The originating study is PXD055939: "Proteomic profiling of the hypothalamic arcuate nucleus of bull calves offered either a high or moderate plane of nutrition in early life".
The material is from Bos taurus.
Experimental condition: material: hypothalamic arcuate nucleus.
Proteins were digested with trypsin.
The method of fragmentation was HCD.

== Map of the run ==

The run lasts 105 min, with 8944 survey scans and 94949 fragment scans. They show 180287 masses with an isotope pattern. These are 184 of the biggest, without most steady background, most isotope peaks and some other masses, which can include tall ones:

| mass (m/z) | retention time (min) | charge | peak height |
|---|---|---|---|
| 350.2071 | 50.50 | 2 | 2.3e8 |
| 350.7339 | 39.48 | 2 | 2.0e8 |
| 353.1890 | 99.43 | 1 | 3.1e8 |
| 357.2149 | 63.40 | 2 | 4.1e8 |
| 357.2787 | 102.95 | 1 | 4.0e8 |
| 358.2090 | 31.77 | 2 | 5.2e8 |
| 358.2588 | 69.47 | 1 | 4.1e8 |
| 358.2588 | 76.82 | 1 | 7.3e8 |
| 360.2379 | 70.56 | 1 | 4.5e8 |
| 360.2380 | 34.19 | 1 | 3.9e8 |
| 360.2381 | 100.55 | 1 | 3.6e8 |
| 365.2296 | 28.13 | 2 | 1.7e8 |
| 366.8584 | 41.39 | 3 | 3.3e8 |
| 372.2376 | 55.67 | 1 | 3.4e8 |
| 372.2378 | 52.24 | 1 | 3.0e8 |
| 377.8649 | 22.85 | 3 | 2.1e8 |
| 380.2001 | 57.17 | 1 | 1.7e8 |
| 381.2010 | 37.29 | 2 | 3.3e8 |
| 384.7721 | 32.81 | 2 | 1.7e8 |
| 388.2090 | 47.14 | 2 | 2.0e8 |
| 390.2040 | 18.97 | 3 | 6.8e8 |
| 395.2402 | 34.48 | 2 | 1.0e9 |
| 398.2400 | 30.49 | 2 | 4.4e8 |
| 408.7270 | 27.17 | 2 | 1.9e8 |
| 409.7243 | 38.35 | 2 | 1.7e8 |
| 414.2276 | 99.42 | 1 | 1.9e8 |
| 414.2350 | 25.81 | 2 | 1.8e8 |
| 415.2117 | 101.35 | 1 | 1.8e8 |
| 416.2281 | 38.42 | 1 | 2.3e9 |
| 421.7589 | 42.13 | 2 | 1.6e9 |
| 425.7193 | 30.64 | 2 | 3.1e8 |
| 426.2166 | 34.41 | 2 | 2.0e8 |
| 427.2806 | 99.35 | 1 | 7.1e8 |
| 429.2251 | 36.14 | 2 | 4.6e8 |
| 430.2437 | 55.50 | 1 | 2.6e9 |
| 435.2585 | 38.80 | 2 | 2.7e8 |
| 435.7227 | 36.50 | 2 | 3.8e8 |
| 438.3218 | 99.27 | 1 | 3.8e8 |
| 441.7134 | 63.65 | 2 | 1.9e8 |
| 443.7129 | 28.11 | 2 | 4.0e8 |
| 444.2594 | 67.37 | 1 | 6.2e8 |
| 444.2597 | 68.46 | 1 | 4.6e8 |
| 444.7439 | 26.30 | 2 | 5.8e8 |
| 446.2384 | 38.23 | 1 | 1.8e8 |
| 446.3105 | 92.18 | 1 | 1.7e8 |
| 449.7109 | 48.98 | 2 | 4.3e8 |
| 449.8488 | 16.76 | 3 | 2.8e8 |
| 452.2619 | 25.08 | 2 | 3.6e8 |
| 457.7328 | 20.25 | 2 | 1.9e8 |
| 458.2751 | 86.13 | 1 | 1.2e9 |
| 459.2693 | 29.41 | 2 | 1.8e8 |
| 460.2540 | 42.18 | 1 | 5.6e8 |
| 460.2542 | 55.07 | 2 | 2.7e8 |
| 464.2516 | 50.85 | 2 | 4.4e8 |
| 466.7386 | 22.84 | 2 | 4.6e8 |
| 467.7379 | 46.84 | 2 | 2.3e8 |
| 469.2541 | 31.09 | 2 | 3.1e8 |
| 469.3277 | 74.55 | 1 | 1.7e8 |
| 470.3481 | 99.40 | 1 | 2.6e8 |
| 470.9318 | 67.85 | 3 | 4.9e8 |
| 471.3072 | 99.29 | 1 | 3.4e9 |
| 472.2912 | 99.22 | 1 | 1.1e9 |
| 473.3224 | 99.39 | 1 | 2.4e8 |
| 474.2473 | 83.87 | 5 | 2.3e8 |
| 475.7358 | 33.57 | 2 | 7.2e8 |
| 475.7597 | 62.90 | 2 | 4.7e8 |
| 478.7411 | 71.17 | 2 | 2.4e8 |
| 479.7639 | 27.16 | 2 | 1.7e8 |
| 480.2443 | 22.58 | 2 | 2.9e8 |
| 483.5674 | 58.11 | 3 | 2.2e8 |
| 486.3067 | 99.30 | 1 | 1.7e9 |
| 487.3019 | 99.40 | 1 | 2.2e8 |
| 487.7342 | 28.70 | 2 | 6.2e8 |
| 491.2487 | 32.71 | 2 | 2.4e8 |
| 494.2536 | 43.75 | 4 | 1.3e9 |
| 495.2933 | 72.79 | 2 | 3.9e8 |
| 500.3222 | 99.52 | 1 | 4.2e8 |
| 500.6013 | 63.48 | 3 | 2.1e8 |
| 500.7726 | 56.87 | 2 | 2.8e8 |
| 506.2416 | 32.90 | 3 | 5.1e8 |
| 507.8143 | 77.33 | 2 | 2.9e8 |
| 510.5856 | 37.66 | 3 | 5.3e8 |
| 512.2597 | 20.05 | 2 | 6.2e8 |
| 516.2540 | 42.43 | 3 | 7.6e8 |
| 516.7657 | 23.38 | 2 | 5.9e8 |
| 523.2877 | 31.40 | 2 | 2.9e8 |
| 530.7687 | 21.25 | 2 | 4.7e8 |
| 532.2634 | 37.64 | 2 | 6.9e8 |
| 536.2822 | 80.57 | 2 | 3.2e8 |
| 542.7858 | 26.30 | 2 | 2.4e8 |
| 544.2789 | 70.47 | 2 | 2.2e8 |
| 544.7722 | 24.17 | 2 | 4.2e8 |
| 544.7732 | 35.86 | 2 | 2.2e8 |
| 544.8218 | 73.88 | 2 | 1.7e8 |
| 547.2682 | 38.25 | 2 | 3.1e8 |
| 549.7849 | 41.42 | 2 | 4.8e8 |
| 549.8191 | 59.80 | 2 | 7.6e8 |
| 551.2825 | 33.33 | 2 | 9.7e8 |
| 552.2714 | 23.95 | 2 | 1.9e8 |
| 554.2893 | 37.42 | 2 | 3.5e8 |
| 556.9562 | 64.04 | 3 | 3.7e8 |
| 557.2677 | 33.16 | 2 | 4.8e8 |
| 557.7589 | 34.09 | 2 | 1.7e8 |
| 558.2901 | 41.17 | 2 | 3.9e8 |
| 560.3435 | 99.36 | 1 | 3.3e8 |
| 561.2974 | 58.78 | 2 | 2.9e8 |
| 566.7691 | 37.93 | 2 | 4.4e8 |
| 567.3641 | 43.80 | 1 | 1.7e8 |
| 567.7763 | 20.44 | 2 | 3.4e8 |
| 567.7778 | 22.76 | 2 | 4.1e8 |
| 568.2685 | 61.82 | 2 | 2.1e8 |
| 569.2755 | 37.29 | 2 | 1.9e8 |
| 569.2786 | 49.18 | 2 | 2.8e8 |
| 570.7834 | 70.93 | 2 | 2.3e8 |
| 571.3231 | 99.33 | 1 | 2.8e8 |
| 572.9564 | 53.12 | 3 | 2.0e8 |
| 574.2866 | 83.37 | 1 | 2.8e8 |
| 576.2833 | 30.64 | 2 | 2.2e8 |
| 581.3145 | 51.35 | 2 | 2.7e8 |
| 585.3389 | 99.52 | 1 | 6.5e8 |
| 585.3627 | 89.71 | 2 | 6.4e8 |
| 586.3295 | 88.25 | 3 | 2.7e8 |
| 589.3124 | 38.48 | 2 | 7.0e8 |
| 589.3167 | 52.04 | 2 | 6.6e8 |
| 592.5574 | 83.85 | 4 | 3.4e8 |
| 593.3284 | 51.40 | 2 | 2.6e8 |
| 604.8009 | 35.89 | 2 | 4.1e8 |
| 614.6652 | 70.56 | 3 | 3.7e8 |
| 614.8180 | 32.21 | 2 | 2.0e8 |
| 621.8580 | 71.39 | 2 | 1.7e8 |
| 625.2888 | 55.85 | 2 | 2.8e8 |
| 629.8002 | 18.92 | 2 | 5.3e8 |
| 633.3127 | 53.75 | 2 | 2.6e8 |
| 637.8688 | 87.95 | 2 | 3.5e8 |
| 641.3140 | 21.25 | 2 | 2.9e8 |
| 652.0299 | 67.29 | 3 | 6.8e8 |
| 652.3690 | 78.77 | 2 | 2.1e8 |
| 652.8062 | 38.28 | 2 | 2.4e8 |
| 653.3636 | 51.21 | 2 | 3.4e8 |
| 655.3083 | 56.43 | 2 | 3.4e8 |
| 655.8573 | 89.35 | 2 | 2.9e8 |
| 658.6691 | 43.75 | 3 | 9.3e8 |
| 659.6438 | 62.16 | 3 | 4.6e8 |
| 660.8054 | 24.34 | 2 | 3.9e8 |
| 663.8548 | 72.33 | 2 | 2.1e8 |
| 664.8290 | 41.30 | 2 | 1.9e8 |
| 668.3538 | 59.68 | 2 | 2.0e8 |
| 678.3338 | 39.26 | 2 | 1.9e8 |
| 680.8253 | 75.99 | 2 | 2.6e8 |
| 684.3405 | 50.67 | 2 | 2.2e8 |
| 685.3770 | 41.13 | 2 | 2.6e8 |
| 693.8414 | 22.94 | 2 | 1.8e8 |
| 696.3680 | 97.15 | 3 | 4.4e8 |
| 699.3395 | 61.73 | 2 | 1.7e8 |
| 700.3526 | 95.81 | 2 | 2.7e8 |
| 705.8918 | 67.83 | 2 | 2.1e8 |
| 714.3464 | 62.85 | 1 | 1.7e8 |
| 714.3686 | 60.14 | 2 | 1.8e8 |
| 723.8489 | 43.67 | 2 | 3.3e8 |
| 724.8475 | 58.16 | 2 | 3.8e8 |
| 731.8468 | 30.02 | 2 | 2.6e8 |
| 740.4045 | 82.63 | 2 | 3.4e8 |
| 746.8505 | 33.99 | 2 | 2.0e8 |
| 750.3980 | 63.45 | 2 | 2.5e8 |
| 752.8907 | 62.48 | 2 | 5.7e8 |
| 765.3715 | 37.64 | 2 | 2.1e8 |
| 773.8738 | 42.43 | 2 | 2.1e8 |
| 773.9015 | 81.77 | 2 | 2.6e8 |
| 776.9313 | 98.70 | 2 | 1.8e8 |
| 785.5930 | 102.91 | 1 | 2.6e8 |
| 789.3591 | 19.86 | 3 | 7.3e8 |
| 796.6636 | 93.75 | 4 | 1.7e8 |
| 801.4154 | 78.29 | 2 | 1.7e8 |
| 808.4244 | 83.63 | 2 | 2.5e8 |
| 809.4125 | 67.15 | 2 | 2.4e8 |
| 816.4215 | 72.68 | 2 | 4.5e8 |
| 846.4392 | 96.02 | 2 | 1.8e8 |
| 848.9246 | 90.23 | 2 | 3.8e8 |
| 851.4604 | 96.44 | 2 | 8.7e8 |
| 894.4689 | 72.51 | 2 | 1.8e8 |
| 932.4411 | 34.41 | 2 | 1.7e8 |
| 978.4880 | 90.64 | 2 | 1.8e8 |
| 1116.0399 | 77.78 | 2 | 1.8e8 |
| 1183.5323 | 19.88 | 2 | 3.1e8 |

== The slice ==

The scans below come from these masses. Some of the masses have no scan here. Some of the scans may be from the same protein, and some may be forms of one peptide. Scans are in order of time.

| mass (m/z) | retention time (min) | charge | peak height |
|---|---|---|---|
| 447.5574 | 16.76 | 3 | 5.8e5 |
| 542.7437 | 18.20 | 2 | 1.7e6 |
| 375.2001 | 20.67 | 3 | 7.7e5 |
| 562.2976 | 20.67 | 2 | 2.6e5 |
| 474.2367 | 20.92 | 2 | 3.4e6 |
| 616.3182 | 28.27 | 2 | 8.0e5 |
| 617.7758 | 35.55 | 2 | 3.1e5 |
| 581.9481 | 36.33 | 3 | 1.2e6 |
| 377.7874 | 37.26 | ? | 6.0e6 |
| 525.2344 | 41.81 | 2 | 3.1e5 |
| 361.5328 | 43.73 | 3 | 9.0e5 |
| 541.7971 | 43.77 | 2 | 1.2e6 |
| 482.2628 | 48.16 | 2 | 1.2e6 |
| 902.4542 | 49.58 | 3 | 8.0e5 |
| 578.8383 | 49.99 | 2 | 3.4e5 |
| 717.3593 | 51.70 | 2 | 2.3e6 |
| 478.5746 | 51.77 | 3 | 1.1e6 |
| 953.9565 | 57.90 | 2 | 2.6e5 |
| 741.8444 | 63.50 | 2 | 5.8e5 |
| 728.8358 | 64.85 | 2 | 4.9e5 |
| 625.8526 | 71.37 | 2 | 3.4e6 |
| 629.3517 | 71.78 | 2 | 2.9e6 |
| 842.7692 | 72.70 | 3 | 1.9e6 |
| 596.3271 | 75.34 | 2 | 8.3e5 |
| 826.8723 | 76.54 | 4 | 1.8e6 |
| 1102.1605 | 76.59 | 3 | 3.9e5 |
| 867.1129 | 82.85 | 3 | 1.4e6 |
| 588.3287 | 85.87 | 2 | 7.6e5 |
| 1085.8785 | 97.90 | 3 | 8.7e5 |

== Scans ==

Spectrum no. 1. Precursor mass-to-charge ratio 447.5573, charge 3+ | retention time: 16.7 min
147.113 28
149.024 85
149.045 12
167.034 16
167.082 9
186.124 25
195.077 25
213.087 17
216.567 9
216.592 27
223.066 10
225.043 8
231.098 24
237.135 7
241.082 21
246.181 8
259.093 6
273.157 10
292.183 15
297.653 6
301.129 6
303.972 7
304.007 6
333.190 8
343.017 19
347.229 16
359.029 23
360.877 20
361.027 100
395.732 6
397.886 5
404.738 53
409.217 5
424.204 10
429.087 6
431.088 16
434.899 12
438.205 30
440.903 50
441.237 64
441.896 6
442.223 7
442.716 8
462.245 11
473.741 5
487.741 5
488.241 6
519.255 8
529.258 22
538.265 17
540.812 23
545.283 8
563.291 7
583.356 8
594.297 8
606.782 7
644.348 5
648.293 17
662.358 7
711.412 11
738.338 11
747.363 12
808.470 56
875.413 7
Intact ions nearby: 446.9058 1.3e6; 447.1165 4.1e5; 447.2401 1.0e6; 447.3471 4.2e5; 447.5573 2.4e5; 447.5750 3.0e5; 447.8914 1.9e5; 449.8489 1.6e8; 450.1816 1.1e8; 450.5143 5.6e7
Peptide call: KNDVHVEADSAR
Reliability: very likely, 90%
From: Synaptogyrin-2 (SYNGR2, A7E3W5)
Matched peaks: 297.65: b5++; 333.19: y3+; 442.72: y8++; 519.26: y5+; 594.30: b5+; 606.78: y11++; 648.29: y6+; 747.36: y7+

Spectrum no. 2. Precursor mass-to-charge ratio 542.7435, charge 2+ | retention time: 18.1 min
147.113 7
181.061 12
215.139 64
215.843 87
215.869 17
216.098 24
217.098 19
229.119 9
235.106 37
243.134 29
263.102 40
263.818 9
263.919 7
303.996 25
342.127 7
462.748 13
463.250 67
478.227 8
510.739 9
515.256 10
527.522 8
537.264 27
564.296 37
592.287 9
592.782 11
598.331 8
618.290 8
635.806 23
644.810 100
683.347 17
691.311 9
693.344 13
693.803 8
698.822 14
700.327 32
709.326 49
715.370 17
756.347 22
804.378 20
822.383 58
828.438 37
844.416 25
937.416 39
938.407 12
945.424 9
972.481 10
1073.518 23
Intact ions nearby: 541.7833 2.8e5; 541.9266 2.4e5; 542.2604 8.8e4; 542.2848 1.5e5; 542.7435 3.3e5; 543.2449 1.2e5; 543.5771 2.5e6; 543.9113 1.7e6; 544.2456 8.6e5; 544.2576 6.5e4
Peptide call: FDEETTNTK
Reliability: near certain, 99%
From: Tropomodulin 2 (TMOD2, A0AAA9S6S8)
Matched peaks: 147.11: y1+; 235.11: a2+; 263.10: b2+; 463.25: y4+; 564.30: y5+; 693.34: y6+; 804.38: y7-H2O+; 822.38: y7+; 937.42: y8+

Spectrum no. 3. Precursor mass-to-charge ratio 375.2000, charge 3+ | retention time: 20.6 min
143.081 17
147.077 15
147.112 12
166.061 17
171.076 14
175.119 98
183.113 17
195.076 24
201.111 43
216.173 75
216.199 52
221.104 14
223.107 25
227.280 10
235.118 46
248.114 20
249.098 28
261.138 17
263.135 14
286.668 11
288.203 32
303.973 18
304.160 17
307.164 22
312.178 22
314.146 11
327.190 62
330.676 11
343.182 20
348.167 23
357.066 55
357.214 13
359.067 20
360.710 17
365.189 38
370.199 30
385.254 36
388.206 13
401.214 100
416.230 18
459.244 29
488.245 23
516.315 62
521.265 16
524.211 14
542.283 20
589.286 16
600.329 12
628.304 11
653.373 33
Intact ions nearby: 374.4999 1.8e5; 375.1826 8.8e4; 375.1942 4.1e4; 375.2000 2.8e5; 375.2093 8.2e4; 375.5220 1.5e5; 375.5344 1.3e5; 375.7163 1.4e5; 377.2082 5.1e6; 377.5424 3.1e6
Peptide call: QHVLGTSPER
Reliability: near certain, 99%
From: Protein THEM6 (THEM6, A6H707)
Matched peaks: 175.12: y1+; 201.11: y3++; 248.11: b2-H2O+; 249.10: b2-NH3+; 304.16: y2+; 348.17: b3-NH3+; 365.19: b3+; 401.21: y3+; 488.25: y4+; 589.29: y5+; 628.30: y6-H2O+

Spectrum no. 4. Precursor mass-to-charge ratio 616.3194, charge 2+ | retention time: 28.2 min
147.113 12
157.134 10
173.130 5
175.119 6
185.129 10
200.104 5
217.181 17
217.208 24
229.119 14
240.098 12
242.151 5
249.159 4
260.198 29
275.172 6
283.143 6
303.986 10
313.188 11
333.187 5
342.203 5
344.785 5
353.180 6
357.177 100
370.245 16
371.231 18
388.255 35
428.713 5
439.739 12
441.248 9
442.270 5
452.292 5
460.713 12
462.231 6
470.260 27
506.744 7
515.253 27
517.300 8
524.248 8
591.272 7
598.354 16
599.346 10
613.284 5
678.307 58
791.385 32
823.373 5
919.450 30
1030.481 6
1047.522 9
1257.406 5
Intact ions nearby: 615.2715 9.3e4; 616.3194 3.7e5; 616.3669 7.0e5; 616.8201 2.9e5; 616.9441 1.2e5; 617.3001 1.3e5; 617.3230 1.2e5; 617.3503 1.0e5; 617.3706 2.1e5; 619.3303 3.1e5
Peptide call: LAQQISEEASR
Reliability: near certain, 99%
From: a variant or close relative of ubiquitinyl hydrolase 1 (USP9X, G5E630)
Matched peaks: 157.13: a2+; 175.12: y1+; 185.13: b2+; 313.19: b3+; 333.19: y3+; 441.25: b4+; 462.23: y4+; 515.25: y9-H2O++; 524.25: y9++; 591.27: y5+; 678.31: y6+; 791.39: y7+; 919.45: y8+; 1030.48: y9-NH3+; 1047.52: y9+

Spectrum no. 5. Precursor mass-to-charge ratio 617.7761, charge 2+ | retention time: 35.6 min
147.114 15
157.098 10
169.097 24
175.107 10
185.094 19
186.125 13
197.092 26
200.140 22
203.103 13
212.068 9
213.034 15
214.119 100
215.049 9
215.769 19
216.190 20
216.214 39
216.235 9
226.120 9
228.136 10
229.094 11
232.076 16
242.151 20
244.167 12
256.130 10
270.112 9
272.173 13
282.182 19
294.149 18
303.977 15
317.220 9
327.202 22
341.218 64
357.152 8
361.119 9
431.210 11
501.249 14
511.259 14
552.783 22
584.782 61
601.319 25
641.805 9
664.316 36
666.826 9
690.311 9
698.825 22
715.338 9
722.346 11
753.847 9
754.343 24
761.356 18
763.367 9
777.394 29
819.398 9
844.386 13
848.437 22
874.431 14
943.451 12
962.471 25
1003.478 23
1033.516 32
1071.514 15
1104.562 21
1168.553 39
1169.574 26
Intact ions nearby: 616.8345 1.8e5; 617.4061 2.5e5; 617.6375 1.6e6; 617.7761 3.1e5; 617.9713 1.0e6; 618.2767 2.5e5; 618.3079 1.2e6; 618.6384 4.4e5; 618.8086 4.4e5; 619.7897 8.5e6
Peptide call: AC(cam)ELC(cam)PEEVK
Reliability: very likely, 90%
From: ubiquitinyl hydrolase 1 (USP9X, G5E630)
Matched peaks: 147.11: y1+; 232.08: b2+; 361.12: b3+; 601.32: y5+; 761.36: y6+; 874.43: y7+; 1003.48: y8+
Probable co-eluting peptide: TTANAIYC(cam)PPK [z=2] - 203.10: b2+; 244.17: y2+; 341.22: y3+; 501.25: y4+; 664.32: y5+; 777.39: y6+; 848.44: y7+; 1033.52: y9+

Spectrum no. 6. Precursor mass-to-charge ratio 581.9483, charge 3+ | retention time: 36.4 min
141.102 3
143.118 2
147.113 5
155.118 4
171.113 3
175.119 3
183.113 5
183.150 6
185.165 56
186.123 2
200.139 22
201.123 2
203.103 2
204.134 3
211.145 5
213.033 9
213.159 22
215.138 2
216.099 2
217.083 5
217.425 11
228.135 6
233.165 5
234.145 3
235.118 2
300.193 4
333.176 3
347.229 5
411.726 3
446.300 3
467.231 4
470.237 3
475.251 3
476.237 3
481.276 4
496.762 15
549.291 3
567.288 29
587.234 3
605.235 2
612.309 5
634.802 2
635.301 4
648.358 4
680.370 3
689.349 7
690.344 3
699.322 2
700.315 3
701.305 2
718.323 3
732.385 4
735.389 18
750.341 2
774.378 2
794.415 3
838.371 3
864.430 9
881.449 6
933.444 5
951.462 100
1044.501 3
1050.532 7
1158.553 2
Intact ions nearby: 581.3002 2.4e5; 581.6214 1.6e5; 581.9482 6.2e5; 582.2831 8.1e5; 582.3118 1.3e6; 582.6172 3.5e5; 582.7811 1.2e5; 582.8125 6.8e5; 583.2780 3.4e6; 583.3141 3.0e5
Peptide call: NLTEQNYSNIPHEGK
Reliability: near certain, 99%
From: Constitutive coactivator of PPAR-gamma-like protein 1 (FAM120A, A6H7H1)
Matched peaks: 147.11: y1+; 186.12: y2-H2O+; 200.14: a2+; 204.13: y2+; 228.14: b2+; 333.18: y3+; 470.24: y4+; 567.29: y5+; 634.80: y11-H2O++; 635.30: y11-NH3++; 680.37: y6+; 699.32: y12-H2O++; 750.34: y13-NH3++; 794.42: y7+; 864.43: y8-NH3+; 881.45: y8+; 1044.50: y9+; 1158.55: y10+
Probable co-eluting peptide: LVSESSDVLSK [z=2] - 213.16: b2+; 234.15: y2+; 300.19: b3+; 347.23: y3+; 446.30: y4+; 648.36: y6+; 718.32: b7+; 735.39: y7+; 951.46: y9+; 1050.53: y10+

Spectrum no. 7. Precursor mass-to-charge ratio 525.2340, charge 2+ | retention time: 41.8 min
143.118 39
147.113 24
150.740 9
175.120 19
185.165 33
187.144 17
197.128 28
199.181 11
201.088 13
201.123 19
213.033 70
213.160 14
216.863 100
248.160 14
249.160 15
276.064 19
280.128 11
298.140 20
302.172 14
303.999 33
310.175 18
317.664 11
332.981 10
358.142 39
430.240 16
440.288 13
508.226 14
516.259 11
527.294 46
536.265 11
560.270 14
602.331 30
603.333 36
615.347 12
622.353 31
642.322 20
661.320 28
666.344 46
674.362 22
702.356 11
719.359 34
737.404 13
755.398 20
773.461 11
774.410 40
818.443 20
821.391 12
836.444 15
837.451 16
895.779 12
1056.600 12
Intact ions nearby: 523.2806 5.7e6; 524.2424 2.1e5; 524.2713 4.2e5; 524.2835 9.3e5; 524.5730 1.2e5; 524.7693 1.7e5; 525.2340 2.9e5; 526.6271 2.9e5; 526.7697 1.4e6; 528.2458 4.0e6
Peptide call: DC(cam)LTSYYK
Reliability: very likely, 90%
From: COX assembly mitochondrial protein homolog (CMC1, Q3SZM6)
Matched peaks: 147.11: y1+; 276.06: b2+; 310.18: y2+; 560.27: y4+; 661.32: y5+; 774.41: y6+

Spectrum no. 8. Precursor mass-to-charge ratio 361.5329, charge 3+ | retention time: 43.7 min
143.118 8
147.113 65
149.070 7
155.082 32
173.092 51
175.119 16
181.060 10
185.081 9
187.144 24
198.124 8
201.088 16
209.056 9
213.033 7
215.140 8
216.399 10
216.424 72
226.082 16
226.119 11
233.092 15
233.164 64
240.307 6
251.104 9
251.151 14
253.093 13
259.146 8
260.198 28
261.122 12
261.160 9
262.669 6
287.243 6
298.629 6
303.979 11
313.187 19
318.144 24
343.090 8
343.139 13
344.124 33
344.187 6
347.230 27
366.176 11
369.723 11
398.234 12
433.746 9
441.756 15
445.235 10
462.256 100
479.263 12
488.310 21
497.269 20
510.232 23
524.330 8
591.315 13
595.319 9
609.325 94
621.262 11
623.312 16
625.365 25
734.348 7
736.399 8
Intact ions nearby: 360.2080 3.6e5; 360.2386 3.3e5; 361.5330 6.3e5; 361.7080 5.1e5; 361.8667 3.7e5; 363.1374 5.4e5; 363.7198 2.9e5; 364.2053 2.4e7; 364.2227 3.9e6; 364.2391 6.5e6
Peptide call: AESGLHDILK
Reliability: near certain, 99%
From: Protein THEM6 (THEM6, A6H707)
Matched peaks: 147.11: y1+; 173.09: a2+; 187.14: y3++; 201.09: b2+; 260.20: y2+; 313.19: y5++; 366.18: internal LHD; 369.72: y6++; 398.23: y7++; 441.76: y8++; 479.26: internal LHDI; 488.31: y4+; 497.27: y9-H2O++; 625.37: y5+

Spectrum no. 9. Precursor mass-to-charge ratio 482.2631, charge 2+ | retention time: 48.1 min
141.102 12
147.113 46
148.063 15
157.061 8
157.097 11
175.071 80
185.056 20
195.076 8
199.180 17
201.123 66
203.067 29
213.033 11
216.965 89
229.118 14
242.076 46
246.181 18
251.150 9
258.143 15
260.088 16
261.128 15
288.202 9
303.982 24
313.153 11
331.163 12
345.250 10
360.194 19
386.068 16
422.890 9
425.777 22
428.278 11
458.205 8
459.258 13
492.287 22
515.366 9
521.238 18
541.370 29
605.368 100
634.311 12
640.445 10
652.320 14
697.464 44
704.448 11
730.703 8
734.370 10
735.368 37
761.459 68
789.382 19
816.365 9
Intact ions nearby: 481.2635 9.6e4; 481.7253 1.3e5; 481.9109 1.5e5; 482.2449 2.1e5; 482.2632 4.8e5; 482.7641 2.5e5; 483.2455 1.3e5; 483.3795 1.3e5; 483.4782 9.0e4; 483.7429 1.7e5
Peptide call: DSGVLM(ox)VVK
Reliability: near certain, 99%
From: COX assembly mitochondrial protein homolog (CMC1, Q3SZM6)
Matched peaks: 147.11: y1+; 157.10: internal GV; 175.07: a2+; 185.06: b2-H2O+; 203.07: b2+; 242.08: b3-H2O+; 246.18: y2+; 260.09: b3+; 261.13: internal LM(ox); 345.25: y3+; 360.19: internal VLM(ox); 492.29: y4+; 541.37: y5-CH4SO+; 605.37: y5+; 697.46: y7-CH4SO+; 761.46: y7+

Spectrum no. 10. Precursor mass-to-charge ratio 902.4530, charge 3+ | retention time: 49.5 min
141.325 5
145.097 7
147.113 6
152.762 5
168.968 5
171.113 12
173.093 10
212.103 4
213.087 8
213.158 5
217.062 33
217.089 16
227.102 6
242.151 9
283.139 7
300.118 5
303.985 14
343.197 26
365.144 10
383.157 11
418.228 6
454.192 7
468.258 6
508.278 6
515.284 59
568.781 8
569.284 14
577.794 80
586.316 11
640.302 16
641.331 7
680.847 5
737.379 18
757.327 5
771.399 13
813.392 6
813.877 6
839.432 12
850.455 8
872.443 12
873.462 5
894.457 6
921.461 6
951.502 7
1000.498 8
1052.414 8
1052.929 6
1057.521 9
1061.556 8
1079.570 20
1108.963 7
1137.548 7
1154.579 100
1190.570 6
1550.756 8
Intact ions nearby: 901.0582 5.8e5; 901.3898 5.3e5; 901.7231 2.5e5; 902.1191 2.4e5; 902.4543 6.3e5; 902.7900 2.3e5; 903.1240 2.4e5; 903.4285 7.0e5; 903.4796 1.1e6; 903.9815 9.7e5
Peptide call: AVATPEPALTQPDSTAPGGATGQAPPSSK at M+1
Reliability: near certain, 99%
From: CaM kinase-like vesicle-associated protein (CAMKV, A0AAA9S4P9)
Matched peaks: 145.10: internal AT-CO; 147.11: y1+; 171.11: b2+; 173.09: internal AT; 212.10: internal PGG; 213.09: internal PD; 227.10: internal PE; 242.15: b3+; 283.14: internal APGG; 300.12: internal PDS; 343.20: b4+; 418.23: y4+; 508.28: internal PEPAL; 515.28: y5+; 568.78: y13-H2O++; 569.28: b6+; 577.79: y13++; 586.32: y6+; 737.38: b8+; 771.40: y8+; 813.39: y18++; 850.46: b9+; 872.44: y9+; 951.50: b10+; 1000.50: y11+; 1057.52: y12+; 1061.56: b11-H2O+; 1079.57: b11+; 1137.55: y13-NH3+; 1154.58: y13+; 1550.76: b16+

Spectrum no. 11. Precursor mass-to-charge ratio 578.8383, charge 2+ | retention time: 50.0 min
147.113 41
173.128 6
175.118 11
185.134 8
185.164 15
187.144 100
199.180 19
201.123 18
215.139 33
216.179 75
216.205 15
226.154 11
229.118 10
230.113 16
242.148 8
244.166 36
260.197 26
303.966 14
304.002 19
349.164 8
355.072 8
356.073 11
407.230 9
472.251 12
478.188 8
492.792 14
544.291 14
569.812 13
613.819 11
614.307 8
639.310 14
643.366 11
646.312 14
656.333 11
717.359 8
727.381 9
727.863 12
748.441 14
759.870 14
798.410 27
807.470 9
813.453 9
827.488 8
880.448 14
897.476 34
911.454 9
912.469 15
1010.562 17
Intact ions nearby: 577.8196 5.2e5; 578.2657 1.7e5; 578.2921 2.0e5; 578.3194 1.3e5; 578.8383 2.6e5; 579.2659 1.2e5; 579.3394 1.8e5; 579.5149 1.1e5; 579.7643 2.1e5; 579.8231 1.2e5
Peptide call: RADALEAAVLK
Reliability: near certain, 99%
From: Constitutive coactivator of PPAR-gamma-like protein 1 (FAM120A, A6H7H1)
Matched peaks: 147.11: y1+; 242.15: internal AAV; 260.20: y2+; 639.31: b6-NH3+; 656.33: b6+; 798.41: b8+; 880.45: b9-NH3+; 897.48: b9+; 1010.56: b10+

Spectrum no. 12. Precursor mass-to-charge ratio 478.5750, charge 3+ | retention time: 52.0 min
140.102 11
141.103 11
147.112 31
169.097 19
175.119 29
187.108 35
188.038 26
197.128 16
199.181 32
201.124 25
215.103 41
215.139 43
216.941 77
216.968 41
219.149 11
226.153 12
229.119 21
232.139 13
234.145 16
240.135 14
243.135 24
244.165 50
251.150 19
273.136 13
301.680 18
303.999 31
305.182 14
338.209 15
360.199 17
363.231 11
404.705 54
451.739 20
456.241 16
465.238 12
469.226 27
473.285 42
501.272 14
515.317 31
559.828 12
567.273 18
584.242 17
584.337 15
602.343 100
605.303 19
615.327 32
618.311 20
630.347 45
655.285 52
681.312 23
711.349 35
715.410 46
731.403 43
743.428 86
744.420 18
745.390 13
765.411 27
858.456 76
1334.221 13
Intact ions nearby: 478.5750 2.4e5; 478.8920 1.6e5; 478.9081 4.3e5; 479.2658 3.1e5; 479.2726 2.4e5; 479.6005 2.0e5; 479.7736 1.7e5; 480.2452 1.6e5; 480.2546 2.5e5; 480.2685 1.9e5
Peptide call: GM(ox)DLVHYPSLASK
Reliability: near certain, 99%
From: Aldehyde oxidase 1 (AOX1, P48034)
Matched peaks: 147.11: y1+; 201.12: y4-NH3++; 234.15: y2+; 301.68: y6++; 305.18: y3+; 451.74: y8++; 501.27: y9++; 584.34: y6-H2O+; 602.34: y6+; 605.30: b6-CH4SO+; 615.33: y11++; 765.41: y7+
Probable co-eluting peptide: VDLDISAPK [z=2] - 215.10: b2+; 244.17: y2+; 515.32: y5+; 630.35: y6+; 743.43: y7+; 858.46: y8+

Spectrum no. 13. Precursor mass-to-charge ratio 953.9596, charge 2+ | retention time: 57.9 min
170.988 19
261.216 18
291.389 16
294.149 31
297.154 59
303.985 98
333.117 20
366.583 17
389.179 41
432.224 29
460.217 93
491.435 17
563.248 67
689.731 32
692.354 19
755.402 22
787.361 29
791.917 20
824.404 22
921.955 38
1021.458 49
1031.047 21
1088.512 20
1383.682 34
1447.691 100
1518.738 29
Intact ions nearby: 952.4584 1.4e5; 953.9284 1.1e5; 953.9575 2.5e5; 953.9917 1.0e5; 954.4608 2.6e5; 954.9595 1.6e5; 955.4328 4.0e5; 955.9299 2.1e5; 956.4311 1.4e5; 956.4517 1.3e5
Peptide call: YPQAPVVMGNTSVGPDM(ox)K
Reliability: very likely, 90%
From: Aldehyde oxidase 1 (AOX1, P48034)
Matched peaks: 294.15: y2+; 297.15: internal PQA; 389.18: b3+; 432.22: a4+; 460.22: b4+; 563.25: y5+; 755.40: b7+; 921.96: precursor-CH4SO++; 1021.46: y10+; 1383.68: b14-H2O+; 1447.69: y14+; 1518.74: y15+

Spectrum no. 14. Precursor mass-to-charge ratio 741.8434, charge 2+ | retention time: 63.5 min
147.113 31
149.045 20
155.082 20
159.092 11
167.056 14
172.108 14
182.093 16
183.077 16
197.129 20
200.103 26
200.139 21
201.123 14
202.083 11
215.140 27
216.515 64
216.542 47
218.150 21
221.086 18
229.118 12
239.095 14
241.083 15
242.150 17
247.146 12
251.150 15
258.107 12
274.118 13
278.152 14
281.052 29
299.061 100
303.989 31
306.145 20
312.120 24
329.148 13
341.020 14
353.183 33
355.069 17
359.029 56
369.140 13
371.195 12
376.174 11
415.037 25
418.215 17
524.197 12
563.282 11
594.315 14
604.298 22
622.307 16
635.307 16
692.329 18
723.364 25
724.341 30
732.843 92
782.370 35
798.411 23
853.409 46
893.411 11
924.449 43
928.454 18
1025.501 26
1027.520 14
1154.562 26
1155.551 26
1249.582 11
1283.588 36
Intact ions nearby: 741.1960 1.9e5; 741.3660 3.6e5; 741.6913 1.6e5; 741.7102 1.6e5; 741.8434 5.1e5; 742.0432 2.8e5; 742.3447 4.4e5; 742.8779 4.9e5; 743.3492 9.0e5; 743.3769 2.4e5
Peptide call: QAEETAAFEEVMK
Reliability: near certain, 99%
From: CRTC1 protein (CRTC1, A1A4H5)
Matched peaks: 147.11: y1+; 172.11: a2+; 182.09: b2-H2O+; 183.08: b2-NH3+; 200.10: b2+; 278.15: y2+; 312.12: b3-NH3+; 329.15: b3+; 635.31: y5+; 732.84: precursor-H2O++; 782.37: y6+; 853.41: y7+; 924.45: y8+; 1025.50: y9+; 1154.56: y10+; 1283.59: y11+

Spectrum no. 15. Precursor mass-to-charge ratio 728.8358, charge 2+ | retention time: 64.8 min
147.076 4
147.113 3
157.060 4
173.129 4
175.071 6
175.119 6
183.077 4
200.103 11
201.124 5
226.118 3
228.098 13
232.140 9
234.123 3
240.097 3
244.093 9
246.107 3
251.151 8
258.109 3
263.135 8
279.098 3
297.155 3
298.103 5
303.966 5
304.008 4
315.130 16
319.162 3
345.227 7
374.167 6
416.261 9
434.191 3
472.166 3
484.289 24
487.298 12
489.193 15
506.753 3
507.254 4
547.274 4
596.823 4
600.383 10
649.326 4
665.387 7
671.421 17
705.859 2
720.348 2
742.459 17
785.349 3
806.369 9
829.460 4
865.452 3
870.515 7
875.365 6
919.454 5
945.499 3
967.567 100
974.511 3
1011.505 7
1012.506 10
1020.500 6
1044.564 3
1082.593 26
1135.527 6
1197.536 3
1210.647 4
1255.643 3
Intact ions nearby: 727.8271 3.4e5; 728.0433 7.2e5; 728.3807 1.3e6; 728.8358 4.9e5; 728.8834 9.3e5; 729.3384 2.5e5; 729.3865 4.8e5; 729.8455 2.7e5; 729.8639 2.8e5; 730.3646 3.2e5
Peptide call: ASYDTLC(cam)VLDGDK
Reliability: very likely, 90%
From: ubiquitinyl hydrolase 1 (USP9X, G5E630)
Matched peaks: 147.11: y1+; 319.16: y3+; 434.19: y4+; 547.27: y5+; 806.37: y7+; 919.45: y8+; 1020.50: y9+; 1135.53: y10+

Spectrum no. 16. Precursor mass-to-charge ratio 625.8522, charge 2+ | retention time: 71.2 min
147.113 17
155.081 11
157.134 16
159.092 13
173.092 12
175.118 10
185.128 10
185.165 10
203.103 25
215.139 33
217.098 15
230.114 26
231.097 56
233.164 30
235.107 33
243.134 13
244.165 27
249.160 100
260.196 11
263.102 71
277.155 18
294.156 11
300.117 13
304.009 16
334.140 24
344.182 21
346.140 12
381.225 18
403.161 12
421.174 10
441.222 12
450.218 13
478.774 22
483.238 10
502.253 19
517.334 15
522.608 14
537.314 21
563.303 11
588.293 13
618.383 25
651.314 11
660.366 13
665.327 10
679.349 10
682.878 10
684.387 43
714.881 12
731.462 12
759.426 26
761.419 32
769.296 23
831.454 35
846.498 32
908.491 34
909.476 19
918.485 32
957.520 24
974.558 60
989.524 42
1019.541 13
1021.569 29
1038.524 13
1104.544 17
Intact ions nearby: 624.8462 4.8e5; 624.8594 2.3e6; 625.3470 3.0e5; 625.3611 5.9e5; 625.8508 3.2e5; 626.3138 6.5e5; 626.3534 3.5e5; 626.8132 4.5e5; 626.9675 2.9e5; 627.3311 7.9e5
Peptide call: YIQDITASVLK
Reliability: near certain, 99%
From: Aldehyde oxidase 1 (AOX1, P48034)
Matched peaks: 147.11: y1+; 249.16: a2+; 260.20: y2+; 277.16: b2+; 478.77: y9-H2O++; 517.33: y5+; 618.38: y6+; 731.46: y7+; 846.50: y8+; 957.52: y9-NH3+; 974.56: y9+
Probable co-eluting peptide: TELFTEVASVR [z=2] - 175.12: y1+; 231.10: b2+; 344.18: b3+; 660.37: y6+; 761.42: y7+; 1021.57: y9+

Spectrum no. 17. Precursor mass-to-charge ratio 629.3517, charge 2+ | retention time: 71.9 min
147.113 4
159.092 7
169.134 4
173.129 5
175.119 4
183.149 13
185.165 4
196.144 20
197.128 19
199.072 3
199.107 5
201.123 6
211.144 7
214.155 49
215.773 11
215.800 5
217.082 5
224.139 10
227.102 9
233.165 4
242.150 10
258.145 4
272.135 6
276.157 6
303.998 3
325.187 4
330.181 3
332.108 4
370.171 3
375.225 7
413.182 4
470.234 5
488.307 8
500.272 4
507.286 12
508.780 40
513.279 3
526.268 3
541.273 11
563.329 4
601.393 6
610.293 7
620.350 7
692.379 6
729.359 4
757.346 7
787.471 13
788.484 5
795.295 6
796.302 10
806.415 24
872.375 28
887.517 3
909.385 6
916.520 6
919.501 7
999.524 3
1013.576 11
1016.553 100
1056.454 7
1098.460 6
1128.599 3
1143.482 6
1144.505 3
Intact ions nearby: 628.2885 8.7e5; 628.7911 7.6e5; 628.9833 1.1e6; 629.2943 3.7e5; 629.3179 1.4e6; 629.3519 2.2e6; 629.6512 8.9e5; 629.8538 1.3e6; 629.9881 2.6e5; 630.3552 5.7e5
Peptide call: QIPLNEQFLR
Reliability: near certain, 99%
From: Aldehyde oxidase 1 (AOX1, P48034)
Matched peaks: 175.12: y1+; 183.15: internal IP-CO; 211.14: internal IP; 214.16: a2+; 224.14: b2-H2O+; 242.15: b2+; 325.19: internal PLN; 500.27: y8-NH3++; 508.78: y8++; 563.33: y4+; 620.35: precursor-H2O++; 692.38: y5+; 729.36: internal PLNEQF; 806.42: y6+; 919.50: y7+; 999.52: y8-NH3+; 1016.55: y8+
Probable co-eluting peptide: RDPTASEDPEWILVEK [z=3] - 147.11: y1+; 272.14: b2+; 276.16: y2+; 375.23: y3+; 470.23: b4+; 488.31: y4+; 541.27: b5+; 601.39: y5+; 757.35: b7+; 787.47: y6+; 872.38: b8+; 1128.60: y9+

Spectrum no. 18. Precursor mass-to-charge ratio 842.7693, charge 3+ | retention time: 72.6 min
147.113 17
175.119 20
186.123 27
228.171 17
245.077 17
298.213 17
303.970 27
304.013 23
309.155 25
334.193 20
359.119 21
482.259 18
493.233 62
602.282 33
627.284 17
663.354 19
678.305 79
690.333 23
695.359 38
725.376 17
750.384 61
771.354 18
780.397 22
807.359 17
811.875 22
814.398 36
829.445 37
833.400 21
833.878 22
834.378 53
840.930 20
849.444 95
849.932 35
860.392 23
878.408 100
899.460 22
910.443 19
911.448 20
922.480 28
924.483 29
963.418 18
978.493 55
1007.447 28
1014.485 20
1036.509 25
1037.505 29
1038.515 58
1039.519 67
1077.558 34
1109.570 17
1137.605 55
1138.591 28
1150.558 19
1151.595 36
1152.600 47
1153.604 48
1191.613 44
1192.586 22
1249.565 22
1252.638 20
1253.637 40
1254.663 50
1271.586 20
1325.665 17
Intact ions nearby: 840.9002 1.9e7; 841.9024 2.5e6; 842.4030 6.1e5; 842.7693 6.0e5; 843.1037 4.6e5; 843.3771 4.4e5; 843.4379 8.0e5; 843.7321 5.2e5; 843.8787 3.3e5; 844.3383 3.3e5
Peptide call: VKPVFEEPPNPTNVEVSLQQM(ox)K
Reliability: very likely, 90%
From: Tropomodulin 2 (TMOD2, A0AAA9S6S8)
Matched peaks: 147.11: y1+; 228.17: b2+; 309.16: internal PPN; 602.28: internal PVFEE; 663.35: y5+; 695.36: y12++; 725.38: b13++; 750.38: y6+; 829.45: b7+; 840.93: y15-NH3++; 849.44: y7+; 978.49: y8+; 1077.56: y9+; 1137.61: b10+; 1191.61: y10+

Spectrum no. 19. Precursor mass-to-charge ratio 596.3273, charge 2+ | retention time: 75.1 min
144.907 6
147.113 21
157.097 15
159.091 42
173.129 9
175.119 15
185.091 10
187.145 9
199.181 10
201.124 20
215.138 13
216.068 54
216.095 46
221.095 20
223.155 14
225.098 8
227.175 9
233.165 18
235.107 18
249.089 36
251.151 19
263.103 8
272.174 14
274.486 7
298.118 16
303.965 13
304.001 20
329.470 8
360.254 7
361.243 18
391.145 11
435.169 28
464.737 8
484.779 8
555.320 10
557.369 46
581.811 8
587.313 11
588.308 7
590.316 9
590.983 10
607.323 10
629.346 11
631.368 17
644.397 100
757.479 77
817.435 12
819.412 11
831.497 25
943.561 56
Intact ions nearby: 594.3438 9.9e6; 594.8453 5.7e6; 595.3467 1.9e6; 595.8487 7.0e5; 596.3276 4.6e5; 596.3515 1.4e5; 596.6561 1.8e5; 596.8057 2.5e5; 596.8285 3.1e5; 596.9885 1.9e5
Peptide call: M(ox)TWISPVTLK
Reliability: near certain, 99%
From: Aldehyde oxidase 1 (AOX1, P48034)
Matched peaks: 147.11: y1+; 159.09: immonium W; 173.13: internal IS-CO; 185.09: b2-CH4SO+; 187.15: internal TL-CO; 201.12: internal IS; 215.14: internal TL; 221.10: a2+; 249.09: b2+; 361.24: y3+; 435.17: b3+; 557.37: y5+; 587.31: precursor-H2O++; 644.40: y6+; 757.48: y7+; 943.56: y8+

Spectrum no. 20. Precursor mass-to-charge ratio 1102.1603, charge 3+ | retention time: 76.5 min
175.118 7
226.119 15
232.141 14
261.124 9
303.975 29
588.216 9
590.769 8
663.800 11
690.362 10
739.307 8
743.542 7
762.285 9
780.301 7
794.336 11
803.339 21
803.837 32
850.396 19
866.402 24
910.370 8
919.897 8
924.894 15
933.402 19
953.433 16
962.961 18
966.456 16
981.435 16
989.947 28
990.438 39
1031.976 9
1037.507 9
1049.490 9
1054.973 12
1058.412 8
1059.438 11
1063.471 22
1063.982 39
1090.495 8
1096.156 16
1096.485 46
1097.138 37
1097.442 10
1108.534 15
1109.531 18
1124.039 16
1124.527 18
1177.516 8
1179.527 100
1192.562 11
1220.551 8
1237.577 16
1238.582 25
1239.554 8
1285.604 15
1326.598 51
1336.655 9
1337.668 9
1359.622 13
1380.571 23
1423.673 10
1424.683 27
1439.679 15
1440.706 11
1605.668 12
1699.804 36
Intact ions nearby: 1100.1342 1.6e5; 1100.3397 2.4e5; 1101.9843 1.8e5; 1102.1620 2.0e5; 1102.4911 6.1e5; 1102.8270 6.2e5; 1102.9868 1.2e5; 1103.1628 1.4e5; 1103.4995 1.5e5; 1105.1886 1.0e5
Peptide call: EAEEEFWHGQHPQPYIFPESPGGTSYER
Reliability: near certain, 99%
From: NADH dehydrogenase [ubiquinone] 1 beta subcomplex subunit 9 (NDUFB9, Q02369)
Matched peaks: 175.12: y1+; 226.12: internal PQ; 261.12: internal PY; 588.22: b5+; 663.80: y12++; 739.31: b12++; 794.34: b13-H2O++; 803.34: b13++; 803.84: b13++ iso1; 850.40: y15++; 866.40: y8+; 924.89: b15-NH3++; 933.40: b15++; 953.43: y9+; 962.96: y17++; 981.44: b16-NH3++; 989.95: b16++; 1054.97: b17-NH3++; 1058.41: b8+; 1063.47: b17++; 1096.16: precursor-H2O+++; 1096.49: precursor-NH3+++; 1097.44: b9-H2O+; 1124.04: y20++; 1179.53: y11+; 1192.56: y21++; 1285.60: y22++; 1326.60: y12+; 1380.57: b11+; 1423.67: y24++; 1439.68: y13+; 1605.67: b13+; 1699.80: y15+
Probable co-eluting peptide: EMEENFSVEAANYQDTIGR [z=2] - 232.14: y2+; 1037.51: y9+; 1108.53: y10+; 1237.58: y11+; 1336.66: y12+

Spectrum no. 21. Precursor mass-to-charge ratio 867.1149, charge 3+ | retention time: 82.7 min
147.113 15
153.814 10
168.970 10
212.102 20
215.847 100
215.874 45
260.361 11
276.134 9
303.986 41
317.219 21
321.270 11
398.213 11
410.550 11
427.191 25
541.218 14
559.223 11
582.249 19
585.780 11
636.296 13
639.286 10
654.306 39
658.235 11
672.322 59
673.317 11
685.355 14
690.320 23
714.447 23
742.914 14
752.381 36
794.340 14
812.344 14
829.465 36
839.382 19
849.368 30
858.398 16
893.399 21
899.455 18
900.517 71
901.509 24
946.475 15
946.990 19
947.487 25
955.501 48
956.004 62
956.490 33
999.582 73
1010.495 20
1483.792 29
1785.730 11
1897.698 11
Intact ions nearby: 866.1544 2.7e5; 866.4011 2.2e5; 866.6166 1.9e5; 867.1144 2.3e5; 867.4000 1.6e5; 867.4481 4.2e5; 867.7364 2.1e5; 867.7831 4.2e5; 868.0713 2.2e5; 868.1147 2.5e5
Peptide call: GTSTETIPNTNPSGGSVVADLNGLAVK
Reliability: very likely, 90%
From: Aldehyde oxidase 1 (AOX1, P48034)
Matched peaks: 147.11: y1+; 317.22: y3+; 427.19: internal PNTN; 672.32: b7-H2O+; 690.32: b7+; 714.45: y7+; 829.47: y8+; 900.52: y9+; 946.99: y20-NH3++; 947.49: y20-NH3++ iso1; 955.50: y20++; 956.00: y20++ iso1; 999.58: y10+; 1483.79: y16+

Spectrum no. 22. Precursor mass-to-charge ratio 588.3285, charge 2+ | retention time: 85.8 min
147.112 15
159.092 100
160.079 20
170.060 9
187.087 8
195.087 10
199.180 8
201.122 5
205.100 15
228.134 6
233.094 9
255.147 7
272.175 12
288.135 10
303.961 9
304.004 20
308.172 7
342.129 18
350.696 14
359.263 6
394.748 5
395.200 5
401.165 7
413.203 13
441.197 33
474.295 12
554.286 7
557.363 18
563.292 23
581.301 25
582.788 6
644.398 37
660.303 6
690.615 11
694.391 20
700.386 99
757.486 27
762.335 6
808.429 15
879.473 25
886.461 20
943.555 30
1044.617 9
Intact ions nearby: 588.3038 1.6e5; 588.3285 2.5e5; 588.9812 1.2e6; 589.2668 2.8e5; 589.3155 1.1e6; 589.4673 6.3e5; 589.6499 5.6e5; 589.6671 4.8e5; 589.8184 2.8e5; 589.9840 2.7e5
Against scan 19, the neutral mass is about 16.00 Da lighter. Recurring here: that scan's y1+, y5+, y6+, y7+ and y8+. Moved by the same mass: scan 19's b2+ to 233.09.
Peptide call: MTWISPVTLK
Reliability: near certain, 99%
From: Aldehyde oxidase 1 (AOX1, P48034)
Matched peaks: 147.11: y1+; 159.09: immonium W; 205.10: a2+; 233.09: b2+; 401.17: b3-H2O+; 557.36: y5+; 644.40: y6+; 757.49: y7+; 943.56: y8+; 1044.62: y9+

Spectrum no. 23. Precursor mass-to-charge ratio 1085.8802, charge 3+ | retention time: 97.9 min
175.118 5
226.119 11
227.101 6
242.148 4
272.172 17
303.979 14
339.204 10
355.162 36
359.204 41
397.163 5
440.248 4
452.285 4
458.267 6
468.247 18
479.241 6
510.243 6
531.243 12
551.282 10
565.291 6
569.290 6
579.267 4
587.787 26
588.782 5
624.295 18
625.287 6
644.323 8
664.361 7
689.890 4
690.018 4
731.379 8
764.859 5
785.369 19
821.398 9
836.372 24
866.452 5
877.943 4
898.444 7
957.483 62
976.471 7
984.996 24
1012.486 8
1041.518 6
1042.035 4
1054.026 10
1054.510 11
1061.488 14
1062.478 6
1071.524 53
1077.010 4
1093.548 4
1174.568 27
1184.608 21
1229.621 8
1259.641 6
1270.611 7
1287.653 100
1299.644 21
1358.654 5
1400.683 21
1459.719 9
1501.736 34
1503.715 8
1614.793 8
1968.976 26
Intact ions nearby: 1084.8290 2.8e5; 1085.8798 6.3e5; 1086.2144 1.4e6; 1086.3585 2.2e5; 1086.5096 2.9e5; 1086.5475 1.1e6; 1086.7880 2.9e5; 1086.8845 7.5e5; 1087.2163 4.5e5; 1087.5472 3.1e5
Peptide call: MQHLNPDPQLIPEQITTDINPEC(cam)LVSPR
Reliability: near certain, 99%
From: FERM domain containing kindlin 2 (FERMT2, A0AAA9SXS5)
Matched peaks: 175.12: y1+; 226.12: internal PQ; 227.10: internal PE; 242.15: internal QL; 272.17: y2+; 339.20: internal PQL; 355.16: internal PEQ; 359.20: y3+; 397.16: b3+; 452.29: internal PQLI; 458.27: y4+; 468.25: internal IPEQ; 479.24: y8++; 510.24: b4+; 531.24: b9++; 551.28: internal PDPQL; 569.29: internal PEQIT; 579.27: b10-NH3++; 587.79: b10++; 624.30: b5+; 644.32: b11++; 731.38: y6+; 821.40: b14++; 836.37: b7+; 877.94: b15++; 957.48: y8+; 976.47: y17-NH3++; 985.00: y17++; 1041.52: y18++; 1054.51: y9-NH3+; 1061.49: b9+; 1071.52: y9+; 1174.57: b10+; 1184.61: y10+; 1259.64: y22-NH3++; 1270.61: b11-NH3+; 1287.65: b11+; 1299.64: y11+; 1400.68: y12+; 1501.74: y13+; 1614.79: y14+; 1968.98: y17+

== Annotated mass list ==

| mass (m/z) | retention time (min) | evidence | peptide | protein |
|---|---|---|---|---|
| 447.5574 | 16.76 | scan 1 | KNDVHVEADSAR | SYNGR2 |
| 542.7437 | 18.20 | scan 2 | FDEETTNTK | TMOD2 |
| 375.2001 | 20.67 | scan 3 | QHVLGTSPER | THEM6 |
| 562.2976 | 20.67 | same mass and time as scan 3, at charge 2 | QHVLGTSPER | THEM6 |
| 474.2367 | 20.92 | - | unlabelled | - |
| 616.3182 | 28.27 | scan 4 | LAQQISEEASR | a variant or close relative of USP9X |
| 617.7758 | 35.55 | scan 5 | AC(cam)ELC(cam)PEEVK | USP9X |
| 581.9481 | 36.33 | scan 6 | NLTEQNYSNIPHEGK | FAM120A |
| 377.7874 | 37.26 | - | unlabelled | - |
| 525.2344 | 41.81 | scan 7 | DC(cam)LTSYYK | CMC1 |
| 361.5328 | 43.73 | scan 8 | AESGLHDILK | THEM6 |
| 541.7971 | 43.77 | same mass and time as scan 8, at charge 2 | AESGLHDILK | THEM6 |
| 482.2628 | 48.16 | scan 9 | DSGVLM(ox)VVK | CMC1 |
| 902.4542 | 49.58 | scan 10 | AVATPEPALTQPDSTAPGGATGQAPPSSK at M+1 | CAMKV |
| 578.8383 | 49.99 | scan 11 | RADALEAAVLK | FAM120A |
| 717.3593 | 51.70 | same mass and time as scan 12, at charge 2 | GM(ox)DLVHYPSLASK | AOX1 |
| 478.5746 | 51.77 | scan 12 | GM(ox)DLVHYPSLASK | AOX1 |
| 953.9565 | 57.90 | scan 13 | YPQAPVVMGNTSVGPDM(ox)K | AOX1 |
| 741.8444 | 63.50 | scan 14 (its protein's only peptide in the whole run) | QAEETAAFEEVMK | CRTC1 (rests on one peptide) |
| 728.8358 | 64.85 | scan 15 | ASYDTLC(cam)VLDGDK | USP9X |
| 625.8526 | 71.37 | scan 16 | YIQDITASVLK | AOX1 |
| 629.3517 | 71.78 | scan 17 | QIPLNEQFLR | AOX1 |
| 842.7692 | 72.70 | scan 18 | VKPVFEEPPNPTNVEVSLQQM(ox)K | TMOD2 |
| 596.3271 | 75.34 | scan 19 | M(ox)TWISPVTLK | AOX1 |
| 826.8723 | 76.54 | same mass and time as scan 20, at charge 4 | EAEEEFWHGQHPQPYIFPESPGGTSYER | NDUFB9 |
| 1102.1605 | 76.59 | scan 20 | EAEEEFWHGQHPQPYIFPESPGGTSYER | NDUFB9 |
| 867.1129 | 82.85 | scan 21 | GTSTETIPNTNPSGGSVVADLNGLAVK | AOX1 |
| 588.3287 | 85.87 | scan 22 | MTWISPVTLK | AOX1 |
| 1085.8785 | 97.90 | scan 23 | MQHLNPDPQLIPEQITTDINPEC(cam)LVSPR | FERMT2 |

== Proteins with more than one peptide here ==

- Scans 2 and 18: 2 peptides of Tropomodulin 2 (TMOD2, A0AAA9S6S8). These scans cover residues 149-157 and 172-193 of its 359 residues.
- Scans 3 and 8: 2 peptides of Protein THEM6 (THEM6, A6H707). These scans cover residues 153-162 and 197-206 of its 208 residues.
- Scans 4, 5 and 15: 3 peptides of ubiquitinyl hydrolase 1 (USP9X, G5E630) or of its close relatives.
- Scans 6 and 11: 2 peptides of Constitutive coactivator of PPAR-gamma-like protein 1 (FAM120A, A6H7H1). These scans cover residues 408-422 and 1101-1111 of its 1114 residues.
- Scans 7 and 9: 2 peptides of COX assembly mitochondrial protein homolog (CMC1, Q3SZM6). These scans cover residues 44-52 and 62-69 of its 106 residues.
- Scans 12, 13, 16, 17, 19, 21 and 22: 6 peptides of Aldehyde oxidase 1 (AOX1, P48034). These scans cover residues 241-250, 259-276, 389-398, 536-548, 781-791 and 1075-1101 of its 1339 residues.